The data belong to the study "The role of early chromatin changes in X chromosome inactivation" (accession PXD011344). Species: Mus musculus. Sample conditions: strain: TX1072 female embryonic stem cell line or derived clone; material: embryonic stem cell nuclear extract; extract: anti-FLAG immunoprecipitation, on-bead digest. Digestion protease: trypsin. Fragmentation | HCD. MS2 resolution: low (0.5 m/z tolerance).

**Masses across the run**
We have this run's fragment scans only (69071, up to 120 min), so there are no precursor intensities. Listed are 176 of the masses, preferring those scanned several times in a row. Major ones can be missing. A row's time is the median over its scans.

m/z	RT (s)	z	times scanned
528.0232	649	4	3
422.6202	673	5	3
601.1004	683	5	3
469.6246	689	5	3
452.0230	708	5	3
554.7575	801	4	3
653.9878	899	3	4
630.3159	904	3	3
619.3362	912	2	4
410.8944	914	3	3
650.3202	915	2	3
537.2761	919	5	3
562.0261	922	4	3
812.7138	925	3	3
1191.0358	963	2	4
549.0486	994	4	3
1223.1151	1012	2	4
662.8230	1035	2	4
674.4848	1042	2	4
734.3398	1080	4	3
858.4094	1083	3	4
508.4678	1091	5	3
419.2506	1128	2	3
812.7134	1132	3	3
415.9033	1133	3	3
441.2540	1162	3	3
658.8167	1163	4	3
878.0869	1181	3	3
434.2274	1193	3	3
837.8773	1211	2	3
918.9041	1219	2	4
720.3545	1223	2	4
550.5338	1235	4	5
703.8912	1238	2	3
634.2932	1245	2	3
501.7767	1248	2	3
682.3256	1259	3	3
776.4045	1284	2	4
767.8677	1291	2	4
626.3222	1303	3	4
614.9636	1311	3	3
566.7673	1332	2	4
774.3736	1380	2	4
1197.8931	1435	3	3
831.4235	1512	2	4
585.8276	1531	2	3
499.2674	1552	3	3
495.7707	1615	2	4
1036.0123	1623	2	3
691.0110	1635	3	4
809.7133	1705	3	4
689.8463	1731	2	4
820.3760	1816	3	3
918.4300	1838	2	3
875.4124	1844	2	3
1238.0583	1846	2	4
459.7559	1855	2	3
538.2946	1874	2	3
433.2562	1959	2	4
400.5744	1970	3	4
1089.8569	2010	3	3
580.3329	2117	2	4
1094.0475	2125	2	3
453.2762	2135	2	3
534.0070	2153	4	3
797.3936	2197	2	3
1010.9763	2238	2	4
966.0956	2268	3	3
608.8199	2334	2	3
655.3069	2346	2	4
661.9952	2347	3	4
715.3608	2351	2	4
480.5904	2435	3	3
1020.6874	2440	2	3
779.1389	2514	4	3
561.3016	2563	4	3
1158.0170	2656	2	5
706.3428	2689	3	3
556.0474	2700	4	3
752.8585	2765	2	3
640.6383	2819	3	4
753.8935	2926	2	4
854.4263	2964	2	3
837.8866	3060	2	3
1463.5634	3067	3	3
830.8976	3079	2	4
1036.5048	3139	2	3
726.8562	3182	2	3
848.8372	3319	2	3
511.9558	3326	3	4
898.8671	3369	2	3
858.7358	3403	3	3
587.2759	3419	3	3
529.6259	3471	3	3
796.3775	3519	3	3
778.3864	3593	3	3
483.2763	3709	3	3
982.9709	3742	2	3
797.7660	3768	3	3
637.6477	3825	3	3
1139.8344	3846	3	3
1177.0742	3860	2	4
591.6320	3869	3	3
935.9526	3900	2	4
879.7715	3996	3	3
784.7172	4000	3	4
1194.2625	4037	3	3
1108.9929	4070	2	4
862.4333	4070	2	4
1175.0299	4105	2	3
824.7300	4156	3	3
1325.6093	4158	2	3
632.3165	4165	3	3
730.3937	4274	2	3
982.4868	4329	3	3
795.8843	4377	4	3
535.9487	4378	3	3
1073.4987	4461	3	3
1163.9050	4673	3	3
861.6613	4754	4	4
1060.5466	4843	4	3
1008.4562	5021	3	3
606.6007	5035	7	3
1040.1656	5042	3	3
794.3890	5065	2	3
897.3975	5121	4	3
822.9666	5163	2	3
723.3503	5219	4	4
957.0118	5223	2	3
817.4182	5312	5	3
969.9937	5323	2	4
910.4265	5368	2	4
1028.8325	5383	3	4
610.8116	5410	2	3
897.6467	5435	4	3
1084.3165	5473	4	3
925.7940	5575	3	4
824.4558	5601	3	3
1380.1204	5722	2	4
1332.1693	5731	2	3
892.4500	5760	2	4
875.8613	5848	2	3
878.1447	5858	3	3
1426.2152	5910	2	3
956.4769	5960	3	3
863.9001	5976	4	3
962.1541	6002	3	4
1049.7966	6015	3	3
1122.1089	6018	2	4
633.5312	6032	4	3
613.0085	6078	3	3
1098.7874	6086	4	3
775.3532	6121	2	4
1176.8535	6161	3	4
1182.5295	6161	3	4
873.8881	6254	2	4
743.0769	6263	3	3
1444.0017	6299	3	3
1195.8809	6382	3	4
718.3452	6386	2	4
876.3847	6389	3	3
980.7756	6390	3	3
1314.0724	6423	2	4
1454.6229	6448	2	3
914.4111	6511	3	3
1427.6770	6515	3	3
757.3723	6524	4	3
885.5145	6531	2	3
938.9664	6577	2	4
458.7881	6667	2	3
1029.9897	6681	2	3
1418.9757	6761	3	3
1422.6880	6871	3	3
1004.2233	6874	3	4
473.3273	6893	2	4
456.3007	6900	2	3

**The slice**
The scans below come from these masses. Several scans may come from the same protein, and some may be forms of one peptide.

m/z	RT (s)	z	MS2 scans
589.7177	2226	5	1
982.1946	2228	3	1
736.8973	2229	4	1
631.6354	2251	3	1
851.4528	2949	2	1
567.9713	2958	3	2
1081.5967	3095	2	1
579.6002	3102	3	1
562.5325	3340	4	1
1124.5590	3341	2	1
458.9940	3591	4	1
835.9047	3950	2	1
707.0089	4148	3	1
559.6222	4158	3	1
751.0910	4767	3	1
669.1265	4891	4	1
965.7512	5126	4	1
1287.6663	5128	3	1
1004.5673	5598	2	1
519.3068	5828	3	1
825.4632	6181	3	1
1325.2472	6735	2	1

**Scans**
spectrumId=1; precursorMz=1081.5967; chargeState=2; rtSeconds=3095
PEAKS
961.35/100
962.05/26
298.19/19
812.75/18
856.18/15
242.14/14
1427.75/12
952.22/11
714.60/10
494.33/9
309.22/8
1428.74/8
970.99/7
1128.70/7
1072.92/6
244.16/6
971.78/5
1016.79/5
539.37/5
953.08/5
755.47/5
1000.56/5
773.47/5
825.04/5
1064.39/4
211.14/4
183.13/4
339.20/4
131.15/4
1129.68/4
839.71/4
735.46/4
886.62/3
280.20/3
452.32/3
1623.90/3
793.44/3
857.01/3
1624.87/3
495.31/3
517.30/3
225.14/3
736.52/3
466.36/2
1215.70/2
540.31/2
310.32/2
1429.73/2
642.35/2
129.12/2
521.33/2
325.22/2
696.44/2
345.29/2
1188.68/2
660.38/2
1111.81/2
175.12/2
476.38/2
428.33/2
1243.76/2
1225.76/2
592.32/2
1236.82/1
Fragment assignments: 244.16 = y2, 345.29 = y3, 773.47 = y7, 886.62 = y8, 1128.70 = y10, 1427.75 = y13, 714.60 = y13 2+, 1623.90 = y15, 812.75 = y15 2+, 856.18 = y16 2+, 961.35 = y18 2+, 242.14 = b2, 339.20 = b3, 452.32 = b4, 539.37 = b5, 735.46 = b7, 129.12 = y1-H2O, 755.47 = y7-H2O, 952.22 = y18-H2O 2+, 225.14 = b2-NH3, 521.33 = b5-H2O, 540.31 = b5 13C, 1428.74 = y13 13C, 1624.87 = y15 13C
Candidate: LQPLSPVPSDIEISRGQTPK - 0.99
Source protein: Monofunctional C1-tetrahydrofolate synthase, mitochondrial (Mthfd1l, Q3V3R1)

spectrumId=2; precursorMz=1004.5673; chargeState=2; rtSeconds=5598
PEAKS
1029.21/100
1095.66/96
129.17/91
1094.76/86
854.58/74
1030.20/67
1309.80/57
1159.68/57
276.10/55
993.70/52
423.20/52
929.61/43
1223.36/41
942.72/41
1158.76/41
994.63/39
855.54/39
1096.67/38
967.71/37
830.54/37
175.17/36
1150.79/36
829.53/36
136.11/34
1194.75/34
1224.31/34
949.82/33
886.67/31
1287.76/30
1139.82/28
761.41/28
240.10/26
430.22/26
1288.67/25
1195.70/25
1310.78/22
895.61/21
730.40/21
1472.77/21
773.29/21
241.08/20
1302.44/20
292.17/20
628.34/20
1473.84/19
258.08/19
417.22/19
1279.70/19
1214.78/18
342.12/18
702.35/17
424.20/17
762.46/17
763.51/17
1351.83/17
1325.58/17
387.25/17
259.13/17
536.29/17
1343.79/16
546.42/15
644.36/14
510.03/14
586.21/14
Fragment assignments: 175.17 = y1, 644.36 = y5, 854.58 = y7, 967.71 = y8, 1095.66 = y9, 1194.75 = y10, 1309.80 = y11, 1472.77 = y12, 276.10 = b2, 423.20 = b3, 536.29 = b4, 258.08 = b2-H2O, 136.11 = Y immonium, 424.20 = b3 13C, 855.54 = y7 13C, 1096.67 = y9 13C, 1195.70 = y10 13C, 1310.78 = y11 13C, 1473.84 = y12 13C
Candidate: FQFLYDVQLPIVEKIR - 0.99
Source protein: Monofunctional C1-tetrahydrofolate synthase, mitochondrial (Mthfd1l, Q3V3R1)

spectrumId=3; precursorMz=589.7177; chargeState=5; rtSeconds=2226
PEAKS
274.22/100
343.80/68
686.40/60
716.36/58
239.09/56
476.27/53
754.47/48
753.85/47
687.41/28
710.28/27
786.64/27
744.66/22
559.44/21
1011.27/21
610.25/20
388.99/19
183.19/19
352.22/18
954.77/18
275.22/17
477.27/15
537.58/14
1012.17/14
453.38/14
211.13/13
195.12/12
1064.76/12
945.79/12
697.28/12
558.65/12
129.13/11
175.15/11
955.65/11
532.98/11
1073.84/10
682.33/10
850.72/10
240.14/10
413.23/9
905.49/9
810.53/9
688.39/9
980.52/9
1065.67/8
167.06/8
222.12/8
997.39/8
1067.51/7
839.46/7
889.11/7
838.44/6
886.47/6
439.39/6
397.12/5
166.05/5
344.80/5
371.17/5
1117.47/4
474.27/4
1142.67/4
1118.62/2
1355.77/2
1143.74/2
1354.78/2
Fragment assignments: 175.15 = y1, 274.22 = y2, 195.12 = y3 2+, 476.27 = y4, 686.40 = y6, 343.80 = y6 2+, 786.64 = y14 2+, 850.72 = y15 2+, 610.25 = y16 3+, 239.09 = b2, 352.22 = b3, 439.39 = b4, 388.99 = b7 2+, 905.49 = b8, 453.38 = b8 2+, 1117.47 = b10, 559.44 = b10 2+, 1073.84 = b19 2+, 753.85 = b20 3+, 371.17 = y3-H2O, 1355.77 = b12-H2O, 1064.76 = b19-H2O 2+, 211.13 = a2, 716.36 = b13 2+ or b19 3+, 477.27 = y4 13C, 1118.62 = b10 13C
Candidate: THLSLSHEPDKKGVPRDFTLPISDVR - 0.99
Source protein: Monofunctional C1-tetrahydrofolate synthase, mitochondrial (Mthfd1l, Q3V3R1)

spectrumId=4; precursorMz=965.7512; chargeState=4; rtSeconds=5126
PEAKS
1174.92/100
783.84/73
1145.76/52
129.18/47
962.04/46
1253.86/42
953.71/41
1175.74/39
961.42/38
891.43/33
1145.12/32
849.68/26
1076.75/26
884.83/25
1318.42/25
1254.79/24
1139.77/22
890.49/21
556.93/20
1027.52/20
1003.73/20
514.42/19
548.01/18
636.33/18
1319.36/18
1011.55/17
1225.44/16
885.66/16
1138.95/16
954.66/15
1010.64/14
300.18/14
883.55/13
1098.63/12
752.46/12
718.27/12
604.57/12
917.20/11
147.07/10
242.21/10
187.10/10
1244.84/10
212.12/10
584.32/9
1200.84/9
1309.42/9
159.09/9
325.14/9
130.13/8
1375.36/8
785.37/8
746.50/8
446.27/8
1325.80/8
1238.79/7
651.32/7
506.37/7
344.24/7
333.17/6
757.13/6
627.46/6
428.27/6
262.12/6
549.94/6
Fragment assignments: 147.07 = y1, 262.12 = y2, 333.17 = y3, 446.27 = y4, 890.49 = y9, 1027.52 = y10, 514.42 = y10 2+, 1098.63 = y11, 549.94 = y11 2+, 1325.80 = y13, 849.68 = y17 2+, 884.83 = y18 2+, 953.71 = y19 2+, 636.33 = y19 3+, 1076.75 = y21 2+, 718.27 = y21 3+, 1174.92 = y23 2+, 783.84 = y23 3+, 1253.86 = y25 2+, 1318.42 = y26 2+, 917.20 = y27 3+, 1145.12 = y33 3+, 187.10 = b2, 300.18 = b3, 752.46 = b7, 883.55 = b8, 1011.55 = b9, 506.37 = b9 2+, 556.93 = b10 2+, 757.13 = b14 2+, 1238.79 = b36 3+, 129.18 = y1-H2O, 1244.84 = y25-H2O 2+, 159.09 = a2, 961.42 = precursor-H2O 4+
Candidate: DAIKPNLMQTLEGTPVFVHAGPFANIAHGNSSVLADK - 0.99
Source protein: Monofunctional C1-tetrahydrofolate synthase, mitochondrial (Mthfd1l, Q3V3R1)

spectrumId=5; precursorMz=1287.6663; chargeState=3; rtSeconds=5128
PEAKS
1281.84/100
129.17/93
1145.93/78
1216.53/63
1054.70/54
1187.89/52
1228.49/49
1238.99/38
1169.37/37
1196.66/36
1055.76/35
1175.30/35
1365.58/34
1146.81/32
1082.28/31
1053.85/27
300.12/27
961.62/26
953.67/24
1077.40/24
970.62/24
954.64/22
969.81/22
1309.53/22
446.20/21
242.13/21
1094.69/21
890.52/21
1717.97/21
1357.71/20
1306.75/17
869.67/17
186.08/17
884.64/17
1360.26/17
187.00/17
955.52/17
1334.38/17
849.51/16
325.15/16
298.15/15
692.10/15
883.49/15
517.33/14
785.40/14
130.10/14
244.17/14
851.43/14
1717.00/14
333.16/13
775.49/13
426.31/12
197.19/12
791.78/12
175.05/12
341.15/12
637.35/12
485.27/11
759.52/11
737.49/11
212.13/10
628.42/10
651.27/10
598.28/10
Fragment assignments: 333.16 = y3, 446.20 = y4, 890.52 = y9, 849.51 = y17 2+, 953.67 = y19 2+, 1717.00 = y33 2+, 1187.89 = y34 3+, 300.12 = b3, 883.49 = b8, 1082.28 = b20 2+, 1238.99 = b36 3+, 129.17 = y1-H2O, 244.17 = y2-H2O, 1094.69 = b10-H2O
Candidate: DAIKPNLMQTLEGTPVFVHAGPFANIAHGNSSVLADK via the M+1 peak - 0.85
Source protein: Monofunctional C1-tetrahydrofolate synthase, mitochondrial (Mthfd1l, Q3V3R1)

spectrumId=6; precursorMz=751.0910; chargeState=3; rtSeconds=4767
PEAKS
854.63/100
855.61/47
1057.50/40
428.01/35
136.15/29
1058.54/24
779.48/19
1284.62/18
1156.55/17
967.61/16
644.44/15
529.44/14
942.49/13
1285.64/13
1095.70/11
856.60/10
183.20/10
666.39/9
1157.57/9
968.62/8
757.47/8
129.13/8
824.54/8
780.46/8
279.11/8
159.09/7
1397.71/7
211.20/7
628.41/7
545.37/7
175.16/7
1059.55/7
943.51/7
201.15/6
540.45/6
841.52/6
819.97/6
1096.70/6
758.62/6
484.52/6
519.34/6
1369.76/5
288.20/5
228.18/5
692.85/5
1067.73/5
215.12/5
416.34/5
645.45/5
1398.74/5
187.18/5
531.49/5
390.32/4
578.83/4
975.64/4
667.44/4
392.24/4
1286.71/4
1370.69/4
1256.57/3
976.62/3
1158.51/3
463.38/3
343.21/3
Relative to scan 2, the neutral mass is about 243.13 Da heavier. Recurring here: that scan's y1, y5, y7, y8 and y9. Shifted by that mass: that scan's b2 to 519.34 (b4 here), b3 to 666.39 (b5 here), b4 to 779.48 (b6 here).
Fragment assignments: 175.16 = y1, 288.20 = y2, 416.34 = y3, 545.37 = y4, 644.44 = y5, 757.47 = y6, 854.63 = y7, 428.01 = y7 2+, 967.61 = y8, 484.52 = y8 2+, 1095.70 = y9, 519.34 = b4, 666.39 = b5, 779.48 = b6, 390.32 = b6 2+, 942.49 = b7, 1057.50 = b8, 1156.55 = b9, 578.83 = b9 2+, 1284.62 = b10, 1397.71 = b11, 529.44 = b8 2+ or y13 3+, 136.15 = Y immonium, 645.45 = y5 13C, 667.44 = b5 13C, 780.46 = b6 13C, 855.61 = y7 13C, 943.51 = b7 13C, 968.62 = y8 13C, 1058.54 = b8 13C, 1096.70 = y9 13C, 1157.57 = b9 13C, 1285.64 = b10 13C, 1398.74 = b11 13C
Candidate: SRFQFLYDVQLPIVEKIR - 0.99
Source protein: Monofunctional C1-tetrahydrofolate synthase, mitochondrial (Mthfd1l, Q3V3R1)

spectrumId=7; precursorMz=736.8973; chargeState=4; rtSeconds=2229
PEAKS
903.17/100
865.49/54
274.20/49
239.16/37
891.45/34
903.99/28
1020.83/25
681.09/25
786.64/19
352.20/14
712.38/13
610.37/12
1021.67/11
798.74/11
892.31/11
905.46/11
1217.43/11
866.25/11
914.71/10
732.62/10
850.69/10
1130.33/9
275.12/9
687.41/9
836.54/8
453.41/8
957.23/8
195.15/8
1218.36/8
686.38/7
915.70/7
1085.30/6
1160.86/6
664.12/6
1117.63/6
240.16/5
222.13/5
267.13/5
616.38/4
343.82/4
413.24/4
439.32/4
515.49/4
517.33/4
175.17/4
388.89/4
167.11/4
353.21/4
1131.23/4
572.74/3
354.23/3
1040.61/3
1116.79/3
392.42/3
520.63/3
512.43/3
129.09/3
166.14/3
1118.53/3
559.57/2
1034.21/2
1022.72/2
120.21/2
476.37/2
The same neutral mass as scan 3, in a different charge state and at about the same time. Shared peaks include scan 3's y2, y3 2+, y4, y6, y6 2+, y14 2+, y15 2+ and y16 3+.
Fragment assignments: 175.17 = y1, 274.20 = y2, 195.15 = y3 2+, 476.37 = y4, 686.38 = y6, 343.82 = y6 2+, 786.64 = y14 2+, 850.69 = y15 2+, 914.71 = y16 2+, 610.37 = y16 3+, 1020.83 = y18 2+, 681.09 = y18 3+, 1085.30 = y19 2+, 798.74 = y21 3+, 836.54 = y22 3+, 865.49 = y23 3+, 903.17 = y24 3+, 239.16 = b2, 352.20 = b3, 439.32 = b4, 388.89 = b7 2+, 905.46 = b8, 453.41 = b8 2+, 1117.63 = b10, 687.41 = b12 2+, 1130.33 = b20 2+, 891.45 = b24 3+, 732.62 = precursor-H2O 4+, 120.21 = F immonium, 353.21 = b3 13C, 1118.53 = b10 13C
Candidate: THLSLSHEPDKKGVPRDFTLPISDVR - 0.99
Source protein: Monofunctional C1-tetrahydrofolate synthase, mitochondrial (Mthfd1l, Q3V3R1)

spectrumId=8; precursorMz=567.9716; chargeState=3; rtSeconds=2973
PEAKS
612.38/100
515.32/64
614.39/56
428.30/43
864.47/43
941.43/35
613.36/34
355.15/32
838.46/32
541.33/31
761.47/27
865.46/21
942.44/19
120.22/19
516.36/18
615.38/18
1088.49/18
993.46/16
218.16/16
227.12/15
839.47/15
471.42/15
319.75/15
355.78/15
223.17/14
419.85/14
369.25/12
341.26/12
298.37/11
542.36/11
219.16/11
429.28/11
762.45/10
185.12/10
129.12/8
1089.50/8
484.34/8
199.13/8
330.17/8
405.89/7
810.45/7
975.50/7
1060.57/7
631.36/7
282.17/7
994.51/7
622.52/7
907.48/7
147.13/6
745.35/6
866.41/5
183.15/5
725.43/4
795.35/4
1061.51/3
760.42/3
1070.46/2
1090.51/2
Fragment assignments: 147.13 = y1, 218.16 = y2, 428.30 = y4, 515.32 = y5, 614.39 = y6, 761.47 = y7, 864.47 = y8, 993.46 = y9, 745.35 = y14 2+, 369.25 = b3, 541.33 = b5, 612.38 = b6, 355.15 = b7 2+, 838.46 = b8, 419.85 = b8 2+, 941.43 = b9, 471.42 = b9 2+, 1088.49 = b10, 129.12 = y1-H2O, 975.50 = y9-H2O, 1070.46 = b10-H2O, 341.26 = a3, 185.12 = b3 2+ or a2, 120.22 = F immonium, 429.28 = y4 13C, 516.36 = y5 13C, 542.36 = b5 13C, 613.36 = b6 13C, 615.38 = y6 13C, 762.45 = y7 13C, 839.47 = b8 13C, 865.46 = y8 13C, 942.44 = b9 13C, 994.51 = y9 13C, 1089.50 = b10 13C
Candidate: LVRGDAPECFVSPLAK - 0.99
Source protein: Monofunctional C1-tetrahydrofolate synthase, mitochondrial (Mthfd1l, Q3V3R1)

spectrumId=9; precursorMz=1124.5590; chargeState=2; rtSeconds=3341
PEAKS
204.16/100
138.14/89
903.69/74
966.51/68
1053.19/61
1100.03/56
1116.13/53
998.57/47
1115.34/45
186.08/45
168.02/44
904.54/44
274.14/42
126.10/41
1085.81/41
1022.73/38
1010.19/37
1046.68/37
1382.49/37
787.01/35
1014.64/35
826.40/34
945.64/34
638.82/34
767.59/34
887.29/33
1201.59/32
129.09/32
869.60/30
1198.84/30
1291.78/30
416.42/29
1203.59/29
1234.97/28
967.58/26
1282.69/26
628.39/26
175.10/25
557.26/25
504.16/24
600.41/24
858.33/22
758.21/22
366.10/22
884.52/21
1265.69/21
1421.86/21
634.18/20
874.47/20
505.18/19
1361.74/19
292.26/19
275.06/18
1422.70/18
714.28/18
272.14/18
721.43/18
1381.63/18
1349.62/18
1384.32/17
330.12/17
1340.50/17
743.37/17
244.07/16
Fragment assignments: 175.10 = y1, 416.42 = y3, 628.39 = y5, 869.60 = y7, 966.51 = y8, 1421.86 = y12, 186.08 = b2, 826.40 = b8, 168.02 = b2-H2O, 1115.34 = precursor-H2O 2+, 967.58 = y8 13C, 1422.70 = y12 13C
Candidate: KGSMTMSCPWATPQLPDKLR via the M+1 peak - 0.90
Source protein: Monofunctional C1-tetrahydrofolate synthase, mitochondrial (Mthfd1l, Q3V3R1)

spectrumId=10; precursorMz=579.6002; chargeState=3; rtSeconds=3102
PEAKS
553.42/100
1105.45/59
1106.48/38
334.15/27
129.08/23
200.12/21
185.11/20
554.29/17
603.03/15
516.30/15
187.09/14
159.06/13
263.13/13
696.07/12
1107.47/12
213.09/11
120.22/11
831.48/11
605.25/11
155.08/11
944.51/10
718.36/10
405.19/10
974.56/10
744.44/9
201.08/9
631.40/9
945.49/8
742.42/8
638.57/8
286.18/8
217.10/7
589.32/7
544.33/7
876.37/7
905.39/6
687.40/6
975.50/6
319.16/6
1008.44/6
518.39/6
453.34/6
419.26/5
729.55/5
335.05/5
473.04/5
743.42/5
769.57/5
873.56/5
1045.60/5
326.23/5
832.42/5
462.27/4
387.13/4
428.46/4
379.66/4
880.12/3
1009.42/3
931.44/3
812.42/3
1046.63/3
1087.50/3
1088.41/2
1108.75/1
Fragment assignments: 419.26 = y5, 605.25 = y6, 742.42 = y7, 905.39 = y8, 453.34 = y8 2+, 1008.44 = y9, 1105.45 = y10, 553.42 = y10 2+, 603.03 = y11 2+, 638.57 = y12 2+, 696.07 = y13 2+, 769.57 = y14 2+, 129.08 = b2, 200.12 = b3, 462.27 = b5, 187.09 = y2-NH3, 1087.50 = y10-H2O, 120.22 = F immonium, 159.06 = W immonium, 1009.42 = y9 13C, 1088.41 = y10-H2O 13C, 1106.48 = y10 13C
Candidate: AGAFDAVPCYHWSAGGK - 0.99
Source protein: Monofunctional C1-tetrahydrofolate synthase, mitochondrial (Mthfd1l, Q3V3R1)

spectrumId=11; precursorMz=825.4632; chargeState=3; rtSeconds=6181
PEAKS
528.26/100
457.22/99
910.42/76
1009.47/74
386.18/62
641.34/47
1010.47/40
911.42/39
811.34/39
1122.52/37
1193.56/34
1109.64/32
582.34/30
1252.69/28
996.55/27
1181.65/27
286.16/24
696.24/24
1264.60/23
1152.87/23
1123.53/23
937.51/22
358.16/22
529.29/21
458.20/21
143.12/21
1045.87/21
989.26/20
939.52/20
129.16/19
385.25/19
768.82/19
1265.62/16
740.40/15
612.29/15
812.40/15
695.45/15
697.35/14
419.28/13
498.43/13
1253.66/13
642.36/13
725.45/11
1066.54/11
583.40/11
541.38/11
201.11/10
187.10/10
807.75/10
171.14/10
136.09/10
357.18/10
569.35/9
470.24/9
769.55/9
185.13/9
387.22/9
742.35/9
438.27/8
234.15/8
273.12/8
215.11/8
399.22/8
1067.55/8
Fragment assignments: 234.15 = y2, 419.28 = y4, 582.34 = y5, 695.45 = y6, 937.51 = y8, 1066.54 = y9, 1181.65 = y10, 1252.69 = y11, 740.40 = y13 2+, 989.26 = y18 2+, 1045.87 = y19 2+, 1152.87 = y21 2+, 171.14 = b2, 286.16 = b3, 385.25 = b4, 498.43 = b5, 569.35 = b6, 939.52 = b9, 996.55 = b10, 1109.64 = b11, 769.55 = b15 2+, 129.16 = y1-H2O, 143.12 = a2, 357.18 = a4, 541.38 = a6, 470.24 = b9 2+ or a5, 768.82 = y21 3+ or y14 2+, 136.09 = Y immonium, 583.40 = y5 13C, 1067.55 = y9 13C, 1253.66 = y11 13C
Candidate: AVDVLAKEIGLLADEIEIYGKSK - 0.99
Source protein: Monofunctional C1-tetrahydrofolate synthase, mitochondrial (Mthfd1l, Q3V3R1)

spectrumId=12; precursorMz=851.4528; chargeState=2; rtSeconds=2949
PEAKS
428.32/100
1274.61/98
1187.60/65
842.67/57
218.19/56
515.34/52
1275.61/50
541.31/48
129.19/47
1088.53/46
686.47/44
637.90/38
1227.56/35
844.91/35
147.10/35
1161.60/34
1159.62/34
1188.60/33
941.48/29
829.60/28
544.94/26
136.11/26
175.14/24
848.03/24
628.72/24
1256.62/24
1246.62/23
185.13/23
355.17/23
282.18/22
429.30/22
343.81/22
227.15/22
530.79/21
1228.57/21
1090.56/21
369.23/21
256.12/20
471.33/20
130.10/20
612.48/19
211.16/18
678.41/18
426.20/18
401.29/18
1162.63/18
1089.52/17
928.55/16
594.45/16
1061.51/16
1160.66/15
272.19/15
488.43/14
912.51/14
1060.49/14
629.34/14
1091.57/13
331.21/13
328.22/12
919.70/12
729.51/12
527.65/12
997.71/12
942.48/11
Same neutral mass as scan 8, in a different charge state and at about the same time. The peaks in common include that scan's b6, b9, b9 2+, b10, y1, y2, y4 and y5.
Fragment assignments: 147.10 = y1, 218.19 = y2, 331.21 = y3, 428.32 = y4, 515.34 = y5, 1090.56 = y10, 1161.60 = y11, 369.23 = b3, 426.20 = b4, 541.31 = b5, 612.48 = b6, 941.48 = b9, 471.33 = b9 2+, 1088.53 = b10, 544.94 = b10 2+, 1187.60 = b11, 1274.61 = b12, 637.90 = b12 2+, 686.47 = b13 2+, 129.19 = y1-H2O, 1256.62 = b12-H2O, 185.13 = a2, 1060.49 = a10, 1246.62 = a12, 594.45 = b11 2+ or b6-H2O, 842.67 = precursor-H2O 2+, 429.30 = y4 13C, 942.48 = b9 13C, 1089.52 = b10 13C, 1091.57 = y10 13C, 1162.63 = y11 13C, 1188.60 = b11 13C, 1275.61 = b12 13C
Candidate: LVRGDAPECFVSPLAK - 0.99
Source protein: Monofunctional C1-tetrahydrofolate synthase, mitochondrial (Mthfd1l, Q3V3R1)

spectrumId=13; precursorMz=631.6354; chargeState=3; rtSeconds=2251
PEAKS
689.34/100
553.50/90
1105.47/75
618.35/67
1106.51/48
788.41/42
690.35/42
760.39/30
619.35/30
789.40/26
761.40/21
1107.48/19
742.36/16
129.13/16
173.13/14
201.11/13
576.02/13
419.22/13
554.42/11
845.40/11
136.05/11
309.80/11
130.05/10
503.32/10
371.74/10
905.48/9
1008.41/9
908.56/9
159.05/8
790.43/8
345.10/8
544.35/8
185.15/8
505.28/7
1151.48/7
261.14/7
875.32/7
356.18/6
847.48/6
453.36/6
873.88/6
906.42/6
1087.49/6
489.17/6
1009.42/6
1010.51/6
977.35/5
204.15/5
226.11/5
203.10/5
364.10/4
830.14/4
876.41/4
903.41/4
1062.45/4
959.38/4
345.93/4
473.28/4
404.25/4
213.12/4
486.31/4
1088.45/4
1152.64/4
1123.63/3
Against scan 10, the neutral mass is about 156.11 Da heavier. The peaks in common include scan 10's y5, y7, y8, y8 2+, y9, y10 and y10 2+. Shifted by that mass: scan 10's b3 to 356.18 (b4 here), b5 to 618.35 (b6 here).
Fragment assignments: 204.15 = y2, 261.14 = y3, 419.22 = y5, 742.36 = y7, 371.74 = y7 2+, 905.48 = y8, 453.36 = y8 2+, 1008.41 = y9, 1105.47 = y10, 553.50 = y10 2+, 356.18 = b4, 503.32 = b5, 618.35 = b6, 309.80 = b6 2+, 689.34 = b7, 345.10 = b7 2+, 788.41 = b8, 1151.48 = b11, 576.02 = b11 2+, 845.40 = b16 2+, 873.88 = b17 2+, 1087.49 = y10-H2O, 544.35 = y10-H2O 2+, 129.13 = a1 or y1-H2O, 760.39 = a8 or y14-H2O 2+, 136.05 = Y immonium, 159.05 = W immonium, 619.35 = b6 13C, 690.35 = b7 13C, 789.40 = b8 13C, 906.42 = y8 13C, 1009.42 = y9 13C, 1106.51 = y10 13C, 1152.64 = b11 13C
Candidate: RAGAFDAVPCYHWSAGGK - 0.99
Source protein: Monofunctional C1-tetrahydrofolate synthase, mitochondrial (Mthfd1l, Q3V3R1)

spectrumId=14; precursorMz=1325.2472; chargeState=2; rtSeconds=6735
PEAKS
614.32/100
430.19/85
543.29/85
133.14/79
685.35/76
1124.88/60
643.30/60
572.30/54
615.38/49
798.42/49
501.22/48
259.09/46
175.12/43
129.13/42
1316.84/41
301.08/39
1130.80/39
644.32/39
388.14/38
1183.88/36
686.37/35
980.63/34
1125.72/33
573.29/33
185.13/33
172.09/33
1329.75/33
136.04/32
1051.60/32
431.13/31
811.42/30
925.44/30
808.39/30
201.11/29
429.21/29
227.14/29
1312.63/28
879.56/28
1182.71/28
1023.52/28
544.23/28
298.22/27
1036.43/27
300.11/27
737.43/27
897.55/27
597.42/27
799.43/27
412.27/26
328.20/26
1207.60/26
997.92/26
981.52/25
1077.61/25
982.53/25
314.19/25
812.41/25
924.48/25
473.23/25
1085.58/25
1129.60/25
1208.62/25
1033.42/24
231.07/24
Fragment assignments: 175.12 = y1, 430.19 = y4, 501.22 = y5, 614.32 = y6, 1129.60 = y11, 1329.75 = y13, 997.92 = y19 2+, 1124.88 = y22 2+, 201.11 = b2, 1207.60 = b13, 412.27 = y4-H2O, 597.42 = y6-NH3, 1312.63 = y13-NH3, 1077.61 = b12-NH3, 431.13 = y4 13C, 615.38 = y6 13C, 1208.62 = b13 13C
Candidate: LSGGSPGVPVDKLIAEESVSLLAAALR - 0.90
Source protein: Monofunctional C1-tetrahydrofolate synthase, mitochondrial (Mthfd1l, Q3V3R1)

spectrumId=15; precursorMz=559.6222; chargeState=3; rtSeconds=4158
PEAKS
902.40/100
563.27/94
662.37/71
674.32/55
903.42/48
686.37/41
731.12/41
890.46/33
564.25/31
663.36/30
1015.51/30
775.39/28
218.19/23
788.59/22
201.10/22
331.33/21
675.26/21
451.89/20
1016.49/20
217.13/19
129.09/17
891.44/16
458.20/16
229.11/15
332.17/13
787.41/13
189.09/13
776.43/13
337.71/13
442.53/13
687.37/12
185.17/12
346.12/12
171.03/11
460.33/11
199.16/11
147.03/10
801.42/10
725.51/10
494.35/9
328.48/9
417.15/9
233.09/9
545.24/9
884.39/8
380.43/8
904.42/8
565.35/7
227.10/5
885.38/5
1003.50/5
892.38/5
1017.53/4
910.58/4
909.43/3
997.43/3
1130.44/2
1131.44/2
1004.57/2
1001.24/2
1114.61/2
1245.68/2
Fragment assignments: 147.03 = y1, 218.19 = y2, 331.33 = y3, 460.33 = y4, 563.27 = y5, 662.37 = y6, 775.39 = y7, 890.46 = y8, 1003.50 = y9, 731.12 = y13 2+, 788.59 = y14 2+, 217.13 = b2, 545.24 = b5, 674.32 = b6, 337.71 = b6 2+, 787.41 = b7, 902.40 = b8, 451.89 = b8 2+, 1015.51 = b9, 1114.61 = b10, 129.09 = y1-H2O, 201.10 = y2-NH3, 199.16 = b2-H2O, 884.39 = b8-H2O, 997.43 = b9-H2O, 189.09 = a2, 564.25 = y5 13C, 663.36 = y6 13C, 675.26 = b6 13C, 776.43 = y7 13C, 891.44 = y8 13C, 903.42 = b8 13C, 1004.57 = y9 13C, 1016.49 = b9 13C
Candidate: TDTRAEIDLVCELAK - 0.99
Source protein: Monofunctional C1-tetrahydrofolate synthase, mitochondrial (Mthfd1l, Q3V3R1)

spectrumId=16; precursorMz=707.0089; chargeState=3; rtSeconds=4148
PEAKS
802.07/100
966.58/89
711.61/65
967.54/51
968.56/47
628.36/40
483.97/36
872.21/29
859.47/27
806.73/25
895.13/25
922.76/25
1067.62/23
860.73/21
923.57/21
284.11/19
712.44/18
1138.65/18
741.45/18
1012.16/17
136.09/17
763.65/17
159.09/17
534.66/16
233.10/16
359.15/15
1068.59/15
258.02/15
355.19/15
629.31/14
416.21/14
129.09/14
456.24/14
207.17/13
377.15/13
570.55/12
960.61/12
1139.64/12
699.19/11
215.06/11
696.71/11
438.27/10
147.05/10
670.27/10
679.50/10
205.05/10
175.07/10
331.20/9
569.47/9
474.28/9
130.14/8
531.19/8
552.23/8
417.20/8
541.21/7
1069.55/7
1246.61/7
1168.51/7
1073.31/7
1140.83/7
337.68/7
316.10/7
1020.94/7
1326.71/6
Fragment assignments: 175.07 = y1, 416.21 = y3, 531.19 = y4, 628.36 = y5, 741.45 = y6, 966.58 = y8, 483.97 = y8 2+, 1067.62 = y9, 534.66 = y9 2+, 1138.65 = y10, 711.61 = y12 2+, 806.73 = y14 2+, 872.21 = y15 2+, 922.76 = y16 2+, 377.15 = b4, 258.02 = b3-H2O, 359.15 = b4-H2O, 670.27 = a7, 159.09 = W immonium, 629.31 = y5 13C, 967.54 = y8 13C, 1068.59 = y9 13C, 1139.64 = y10 13C
Candidate: GSMTMSCPWATPQLPDKLR - 0.99
Source protein: Monofunctional C1-tetrahydrofolate synthase, mitochondrial (Mthfd1l, Q3V3R1)

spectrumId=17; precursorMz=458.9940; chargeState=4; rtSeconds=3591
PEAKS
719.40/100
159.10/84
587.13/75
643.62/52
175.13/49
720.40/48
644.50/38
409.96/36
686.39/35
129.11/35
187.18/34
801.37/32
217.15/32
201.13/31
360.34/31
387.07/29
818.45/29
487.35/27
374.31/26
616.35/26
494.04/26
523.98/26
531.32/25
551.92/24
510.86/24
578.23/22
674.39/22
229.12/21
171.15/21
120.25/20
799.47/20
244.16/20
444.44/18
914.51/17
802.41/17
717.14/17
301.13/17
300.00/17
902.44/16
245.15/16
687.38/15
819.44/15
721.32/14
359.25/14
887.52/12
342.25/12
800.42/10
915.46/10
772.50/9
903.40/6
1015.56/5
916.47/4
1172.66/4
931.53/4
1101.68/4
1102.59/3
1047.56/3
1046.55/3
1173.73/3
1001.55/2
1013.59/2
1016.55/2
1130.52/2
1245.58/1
Compared with scan 15, this peptide measures about 156.10 Da heavier. The peaks in common include scan 15's b2, b6, b8 and b9. Shifted by that mass: that scan's y2 to 374.31 (y3 here), y3 to 487.35 (y4 here), y4 to 616.35 (y5 here), y5 to 719.40 (y6 here), y6 to 818.45 (y7 here).
Fragment assignments: 175.13 = y1, 374.31 = y3, 487.35 = y4, 244.16 = y4 2+, 616.35 = y5, 719.40 = y6, 360.34 = y6 2+, 818.45 = y7, 409.96 = y7 2+, 931.53 = y8, 1046.55 = y9, 523.98 = y9 2+, 578.23 = y15 3+, 217.15 = b2, 674.39 = b6, 902.44 = b8, 1015.56 = b9, 914.51 = y8-NH3, 720.40 = y6 13C, 819.44 = y7 13C, 903.40 = b8 13C, 915.46 = y8-NH3 13C, 1016.55 = b9 13C
Candidate: TDTRAEIDLVCELAKR - 0.99
Source protein: Monofunctional C1-tetrahydrofolate synthase, mitochondrial (Mthfd1l, Q3V3R1)

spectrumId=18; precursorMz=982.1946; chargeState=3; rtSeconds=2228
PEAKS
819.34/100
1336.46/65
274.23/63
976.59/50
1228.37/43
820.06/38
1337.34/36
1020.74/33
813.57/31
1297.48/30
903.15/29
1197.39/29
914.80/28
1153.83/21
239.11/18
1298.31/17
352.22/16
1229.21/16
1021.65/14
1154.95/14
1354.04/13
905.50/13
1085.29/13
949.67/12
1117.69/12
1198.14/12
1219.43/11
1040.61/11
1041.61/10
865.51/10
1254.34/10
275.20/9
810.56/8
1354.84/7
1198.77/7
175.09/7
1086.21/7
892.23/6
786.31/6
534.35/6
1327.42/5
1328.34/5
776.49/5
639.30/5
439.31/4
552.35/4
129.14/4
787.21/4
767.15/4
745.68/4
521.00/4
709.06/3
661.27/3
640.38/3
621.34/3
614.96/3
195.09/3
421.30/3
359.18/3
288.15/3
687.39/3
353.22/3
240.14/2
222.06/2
Same neutral mass as scan 7, at another charge and at about the same time. Shared peaks include scan 7's y1, y2, y3 2+, y16 2+, y18 2+, y19 2+, y23 3+ and y24 3+.
Fragment assignments: 175.09 = y1, 274.23 = y2, 195.09 = y3 2+, 914.80 = y16 2+, 1020.74 = y18 2+, 1085.29 = y19 2+, 1153.83 = y20 2+, 1197.39 = y21 2+, 1297.48 = y23 2+, 865.51 = y23 3+, 1354.04 = y24 2+, 903.15 = y24 3+, 239.11 = b2, 352.22 = b3, 439.31 = b4, 552.35 = b5, 639.30 = b6, 776.49 = b7, 905.50 = b8, 1117.69 = b10, 687.39 = b12 2+, 892.23 = b16 2+, 949.67 = b17 2+, 1336.46 = b24 2+, 421.30 = b4-H2O, 534.35 = b5-H2O, 621.34 = b6-H2O, 1327.42 = b24-H2O 2+, 976.59 = precursor-H2O 3+, 353.22 = b3 13C
Candidate: THLSLSHEPDKKGVPRDFTLPISDVR - 0.99
Source protein: Monofunctional C1-tetrahydrofolate synthase, mitochondrial (Mthfd1l, Q3V3R1)

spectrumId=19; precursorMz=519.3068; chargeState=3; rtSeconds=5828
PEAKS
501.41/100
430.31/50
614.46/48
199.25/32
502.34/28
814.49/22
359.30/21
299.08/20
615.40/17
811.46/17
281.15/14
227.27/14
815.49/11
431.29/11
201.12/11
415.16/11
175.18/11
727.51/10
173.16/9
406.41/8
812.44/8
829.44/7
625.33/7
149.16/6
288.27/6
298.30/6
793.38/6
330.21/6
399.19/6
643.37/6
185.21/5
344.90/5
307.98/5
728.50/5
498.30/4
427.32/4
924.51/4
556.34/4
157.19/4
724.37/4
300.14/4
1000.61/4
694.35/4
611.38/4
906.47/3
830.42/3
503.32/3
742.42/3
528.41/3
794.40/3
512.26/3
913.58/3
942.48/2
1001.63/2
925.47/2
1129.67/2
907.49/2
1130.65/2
Relative to scan 14, this peptide measures about 1093.58 Da lighter. Recurring here: scan 14's y1, y4, y5, y6 and y11.
Fragment assignments: 175.18 = y1, 288.27 = y2, 359.30 = y3, 430.31 = y4, 501.41 = y5, 614.46 = y6, 727.51 = y7, 814.49 = y8, 913.58 = y9, 1000.61 = y10, 1129.67 = y11, 227.27 = b2, 298.30 = b3, 427.32 = b4, 556.34 = b5, 643.37 = b6, 742.42 = b7, 829.44 = b8, 415.16 = b8 2+, 942.48 = b9, 157.19 = y1-H2O, 625.33 = b6-H2O, 811.46 = b8-H2O, 406.41 = b8-H2O 2+, 924.51 = b9-H2O, 199.25 = a2, 431.29 = y4 13C, 502.34 = y5 13C, 728.50 = y7 13C, 812.44 = b8-H2O 13C, 815.49 = y8 13C, 830.42 = b8 13C, 925.47 = b9-H2O 13C, 1001.63 = y10 13C, 1130.65 = y11 13C
Candidate: LIAEESVSLLAAALR - 0.99
Source protein: Monofunctional C1-tetrahydrofolate synthase, mitochondrial (Mthfd1l, Q3V3R1)

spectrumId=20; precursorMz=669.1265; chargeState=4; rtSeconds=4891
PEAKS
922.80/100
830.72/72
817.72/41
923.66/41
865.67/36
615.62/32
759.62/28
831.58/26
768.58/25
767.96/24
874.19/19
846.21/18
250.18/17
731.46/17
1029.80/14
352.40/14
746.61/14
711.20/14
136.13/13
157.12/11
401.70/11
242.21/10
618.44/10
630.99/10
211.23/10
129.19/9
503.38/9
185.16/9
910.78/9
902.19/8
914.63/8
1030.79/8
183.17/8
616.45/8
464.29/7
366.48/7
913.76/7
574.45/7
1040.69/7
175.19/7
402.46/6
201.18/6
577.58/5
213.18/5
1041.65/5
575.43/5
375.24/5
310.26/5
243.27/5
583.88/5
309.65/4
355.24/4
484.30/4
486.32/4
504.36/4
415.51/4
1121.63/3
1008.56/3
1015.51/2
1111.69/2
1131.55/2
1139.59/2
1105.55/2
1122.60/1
Fragment assignments: 175.19 = y1, 375.24 = y3, 503.38 = y4, 711.20 = y12 2+, 767.96 = y13 2+, 817.72 = y14 2+, 874.19 = y15 2+, 922.80 = y16 2+, 615.62 = y16 3+, 185.16 = b2, 618.44 = b5, 309.65 = b5 2+, 731.46 = b6, 366.48 = b6 2+, 464.29 = b8 2+, 1040.69 = b9, 1029.80 = b18 2+, 486.32 = y4-NH3, 1121.63 = b10-H2O, 157.12 = a2 or y1-H2O, 830.72 = y21 3+ or b7, 136.13 = Y immonium, 504.36 = y4 13C, 1041.65 = b9 13C, 1122.60 = b10-H2O 13C
Candidate: ALYNRLVPLVNGVREFSEIQLSR - 0.99
Source protein: Monofunctional C1-tetrahydrofolate synthase, mitochondrial (Mthfd1l, Q3V3R1)

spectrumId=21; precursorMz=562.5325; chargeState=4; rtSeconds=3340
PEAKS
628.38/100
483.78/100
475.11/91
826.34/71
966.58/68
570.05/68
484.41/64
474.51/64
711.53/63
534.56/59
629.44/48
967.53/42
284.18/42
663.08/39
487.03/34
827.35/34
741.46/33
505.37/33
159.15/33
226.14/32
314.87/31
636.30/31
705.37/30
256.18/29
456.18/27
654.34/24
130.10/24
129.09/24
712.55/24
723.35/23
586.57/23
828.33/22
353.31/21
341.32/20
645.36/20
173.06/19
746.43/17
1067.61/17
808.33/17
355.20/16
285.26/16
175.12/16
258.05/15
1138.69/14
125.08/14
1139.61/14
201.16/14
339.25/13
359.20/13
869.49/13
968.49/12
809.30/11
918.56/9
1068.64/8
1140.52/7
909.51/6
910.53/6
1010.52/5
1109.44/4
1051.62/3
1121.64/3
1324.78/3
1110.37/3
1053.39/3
Against scan 16, the neutral mass is about 128.10 Da heavier. The peaks in common include scan 16's y5, y6, y8, y8 2+, y9, y9 2+, y10 and y12 2+. Moved by the same mass: scan 16's b4 to 505.37 (b5 here).
Fragment assignments: 175.12 = y1, 628.38 = y5, 314.87 = y5 2+, 741.46 = y6, 869.49 = y7, 966.58 = y8, 483.78 = y8 2+, 1067.61 = y9, 534.56 = y9 2+, 1138.69 = y10, 570.05 = y10 2+, 1324.78 = y11, 663.08 = y11 2+, 711.53 = y12 2+, 505.37 = b5, 636.30 = b6, 723.35 = b7, 826.34 = b8, 1109.44 = b10, 1121.64 = y10-NH3, 256.18 = b3-NH3, 705.37 = b7-H2O, 808.33 = b8-H2O, 159.15 = W immonium, 629.44 = y5 13C, 827.35 = b8 13C, 967.53 = y8 13C, 1068.64 = y9 13C, 1110.37 = b10 13C
Candidate: KGSMTMSCPWATPQLPDKLR - 0.99
Source protein: Monofunctional C1-tetrahydrofolate synthase, mitochondrial (Mthfd1l, Q3V3R1)

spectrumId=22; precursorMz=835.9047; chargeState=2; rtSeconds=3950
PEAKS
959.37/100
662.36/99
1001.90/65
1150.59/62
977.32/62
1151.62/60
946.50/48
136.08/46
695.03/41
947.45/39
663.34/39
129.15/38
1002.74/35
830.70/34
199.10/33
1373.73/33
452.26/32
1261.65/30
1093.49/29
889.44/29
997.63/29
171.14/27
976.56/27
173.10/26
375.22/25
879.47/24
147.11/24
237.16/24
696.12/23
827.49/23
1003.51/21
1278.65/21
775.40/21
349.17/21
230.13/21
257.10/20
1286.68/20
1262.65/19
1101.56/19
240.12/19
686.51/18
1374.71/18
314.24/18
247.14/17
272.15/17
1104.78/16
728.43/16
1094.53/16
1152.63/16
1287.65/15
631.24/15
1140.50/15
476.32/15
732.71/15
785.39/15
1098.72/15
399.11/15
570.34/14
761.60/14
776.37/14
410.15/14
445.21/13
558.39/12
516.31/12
Fragment assignments: 147.11 = y1, 349.17 = y3, 452.26 = y4, 662.36 = y6, 775.40 = y7, 889.44 = y8, 445.21 = y8 2+, 946.50 = y9, 1093.49 = y10, 1150.59 = y11, 1278.65 = y12, 129.15 = y1-H2O, 1261.65 = y12-NH3, 247.14 = b2-H2O, 375.22 = b3-H2O, 879.47 = b8-NH3, 237.16 = a2, 663.34 = y6 13C, 1094.53 = y10 13C, 1262.65 = y12-NH3 13C
Candidate: YTQQGFGNLPICMAK - 0.99
Source protein: Monofunctional C1-tetrahydrofolate synthase, mitochondrial (Mthfd1l, Q3V3R1)

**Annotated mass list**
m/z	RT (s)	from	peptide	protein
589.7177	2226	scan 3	THLSLSHEPDKKGVPRDFTLPISDVR	Mthfd1l
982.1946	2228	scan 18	THLSLSHEPDKKGVPRDFTLPISDVR	Mthfd1l
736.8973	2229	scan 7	THLSLSHEPDKKGVPRDFTLPISDVR	Mthfd1l
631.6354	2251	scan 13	RAGAFDAVPCYHWSAGGK	Mthfd1l
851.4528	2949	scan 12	LVRGDAPECFVSPLAK	Mthfd1l
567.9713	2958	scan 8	LVRGDAPECFVSPLAK	Mthfd1l
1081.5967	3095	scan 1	LQPLSPVPSDIEISRGQTPK	Mthfd1l
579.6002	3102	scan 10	AGAFDAVPCYHWSAGGK	Mthfd1l
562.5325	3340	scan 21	KGSMTMSCPWATPQLPDKLR	Mthfd1l
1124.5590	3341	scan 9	KGSMTMSCPWATPQLPDKLR via the M+1 peak	Mthfd1l
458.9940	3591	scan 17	TDTRAEIDLVCELAKR	Mthfd1l
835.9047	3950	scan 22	YTQQGFGNLPICMAK	Mthfd1l
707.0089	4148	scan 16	GSMTMSCPWATPQLPDKLR	Mthfd1l
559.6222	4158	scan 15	TDTRAEIDLVCELAK	Mthfd1l
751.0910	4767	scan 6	SRFQFLYDVQLPIVEKIR	Mthfd1l
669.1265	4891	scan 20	ALYNRLVPLVNGVREFSEIQLSR	Mthfd1l
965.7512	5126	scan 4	DAIKPNLMQTLEGTPVFVHAGPFANIAHGNSSVLADK	Mthfd1l
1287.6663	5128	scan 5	DAIKPNLMQTLEGTPVFVHAGPFANIAHGNSSVLADK via the M+1 peak	Mthfd1l
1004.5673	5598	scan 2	FQFLYDVQLPIVEKIR	Mthfd1l
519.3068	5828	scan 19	LIAEESVSLLAAALR	Mthfd1l
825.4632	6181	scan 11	AVDVLAKEIGLLADEIEIYGKSK	Mthfd1l
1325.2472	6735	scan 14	LSGGSPGVPVDKLIAEESVSLLAAALR	Mthfd1l

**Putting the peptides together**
- Scans 1, 2, 3, 4, 5, 6, 7, 8, 9, 10, 11, 12, 13, 14, 15, 16, 17, 18, 19, 20, 21 and 22: 17 peptides of Monofunctional C1-tetrahydrofolate synthase, mitochondrial (Mthfd1l, Q3V3R1). These scans cover residues 189-204, 242-261, 299-325, 352-394, 516-538, 659-695, 803-835, 852-869 and 894-934 of its 977 residues.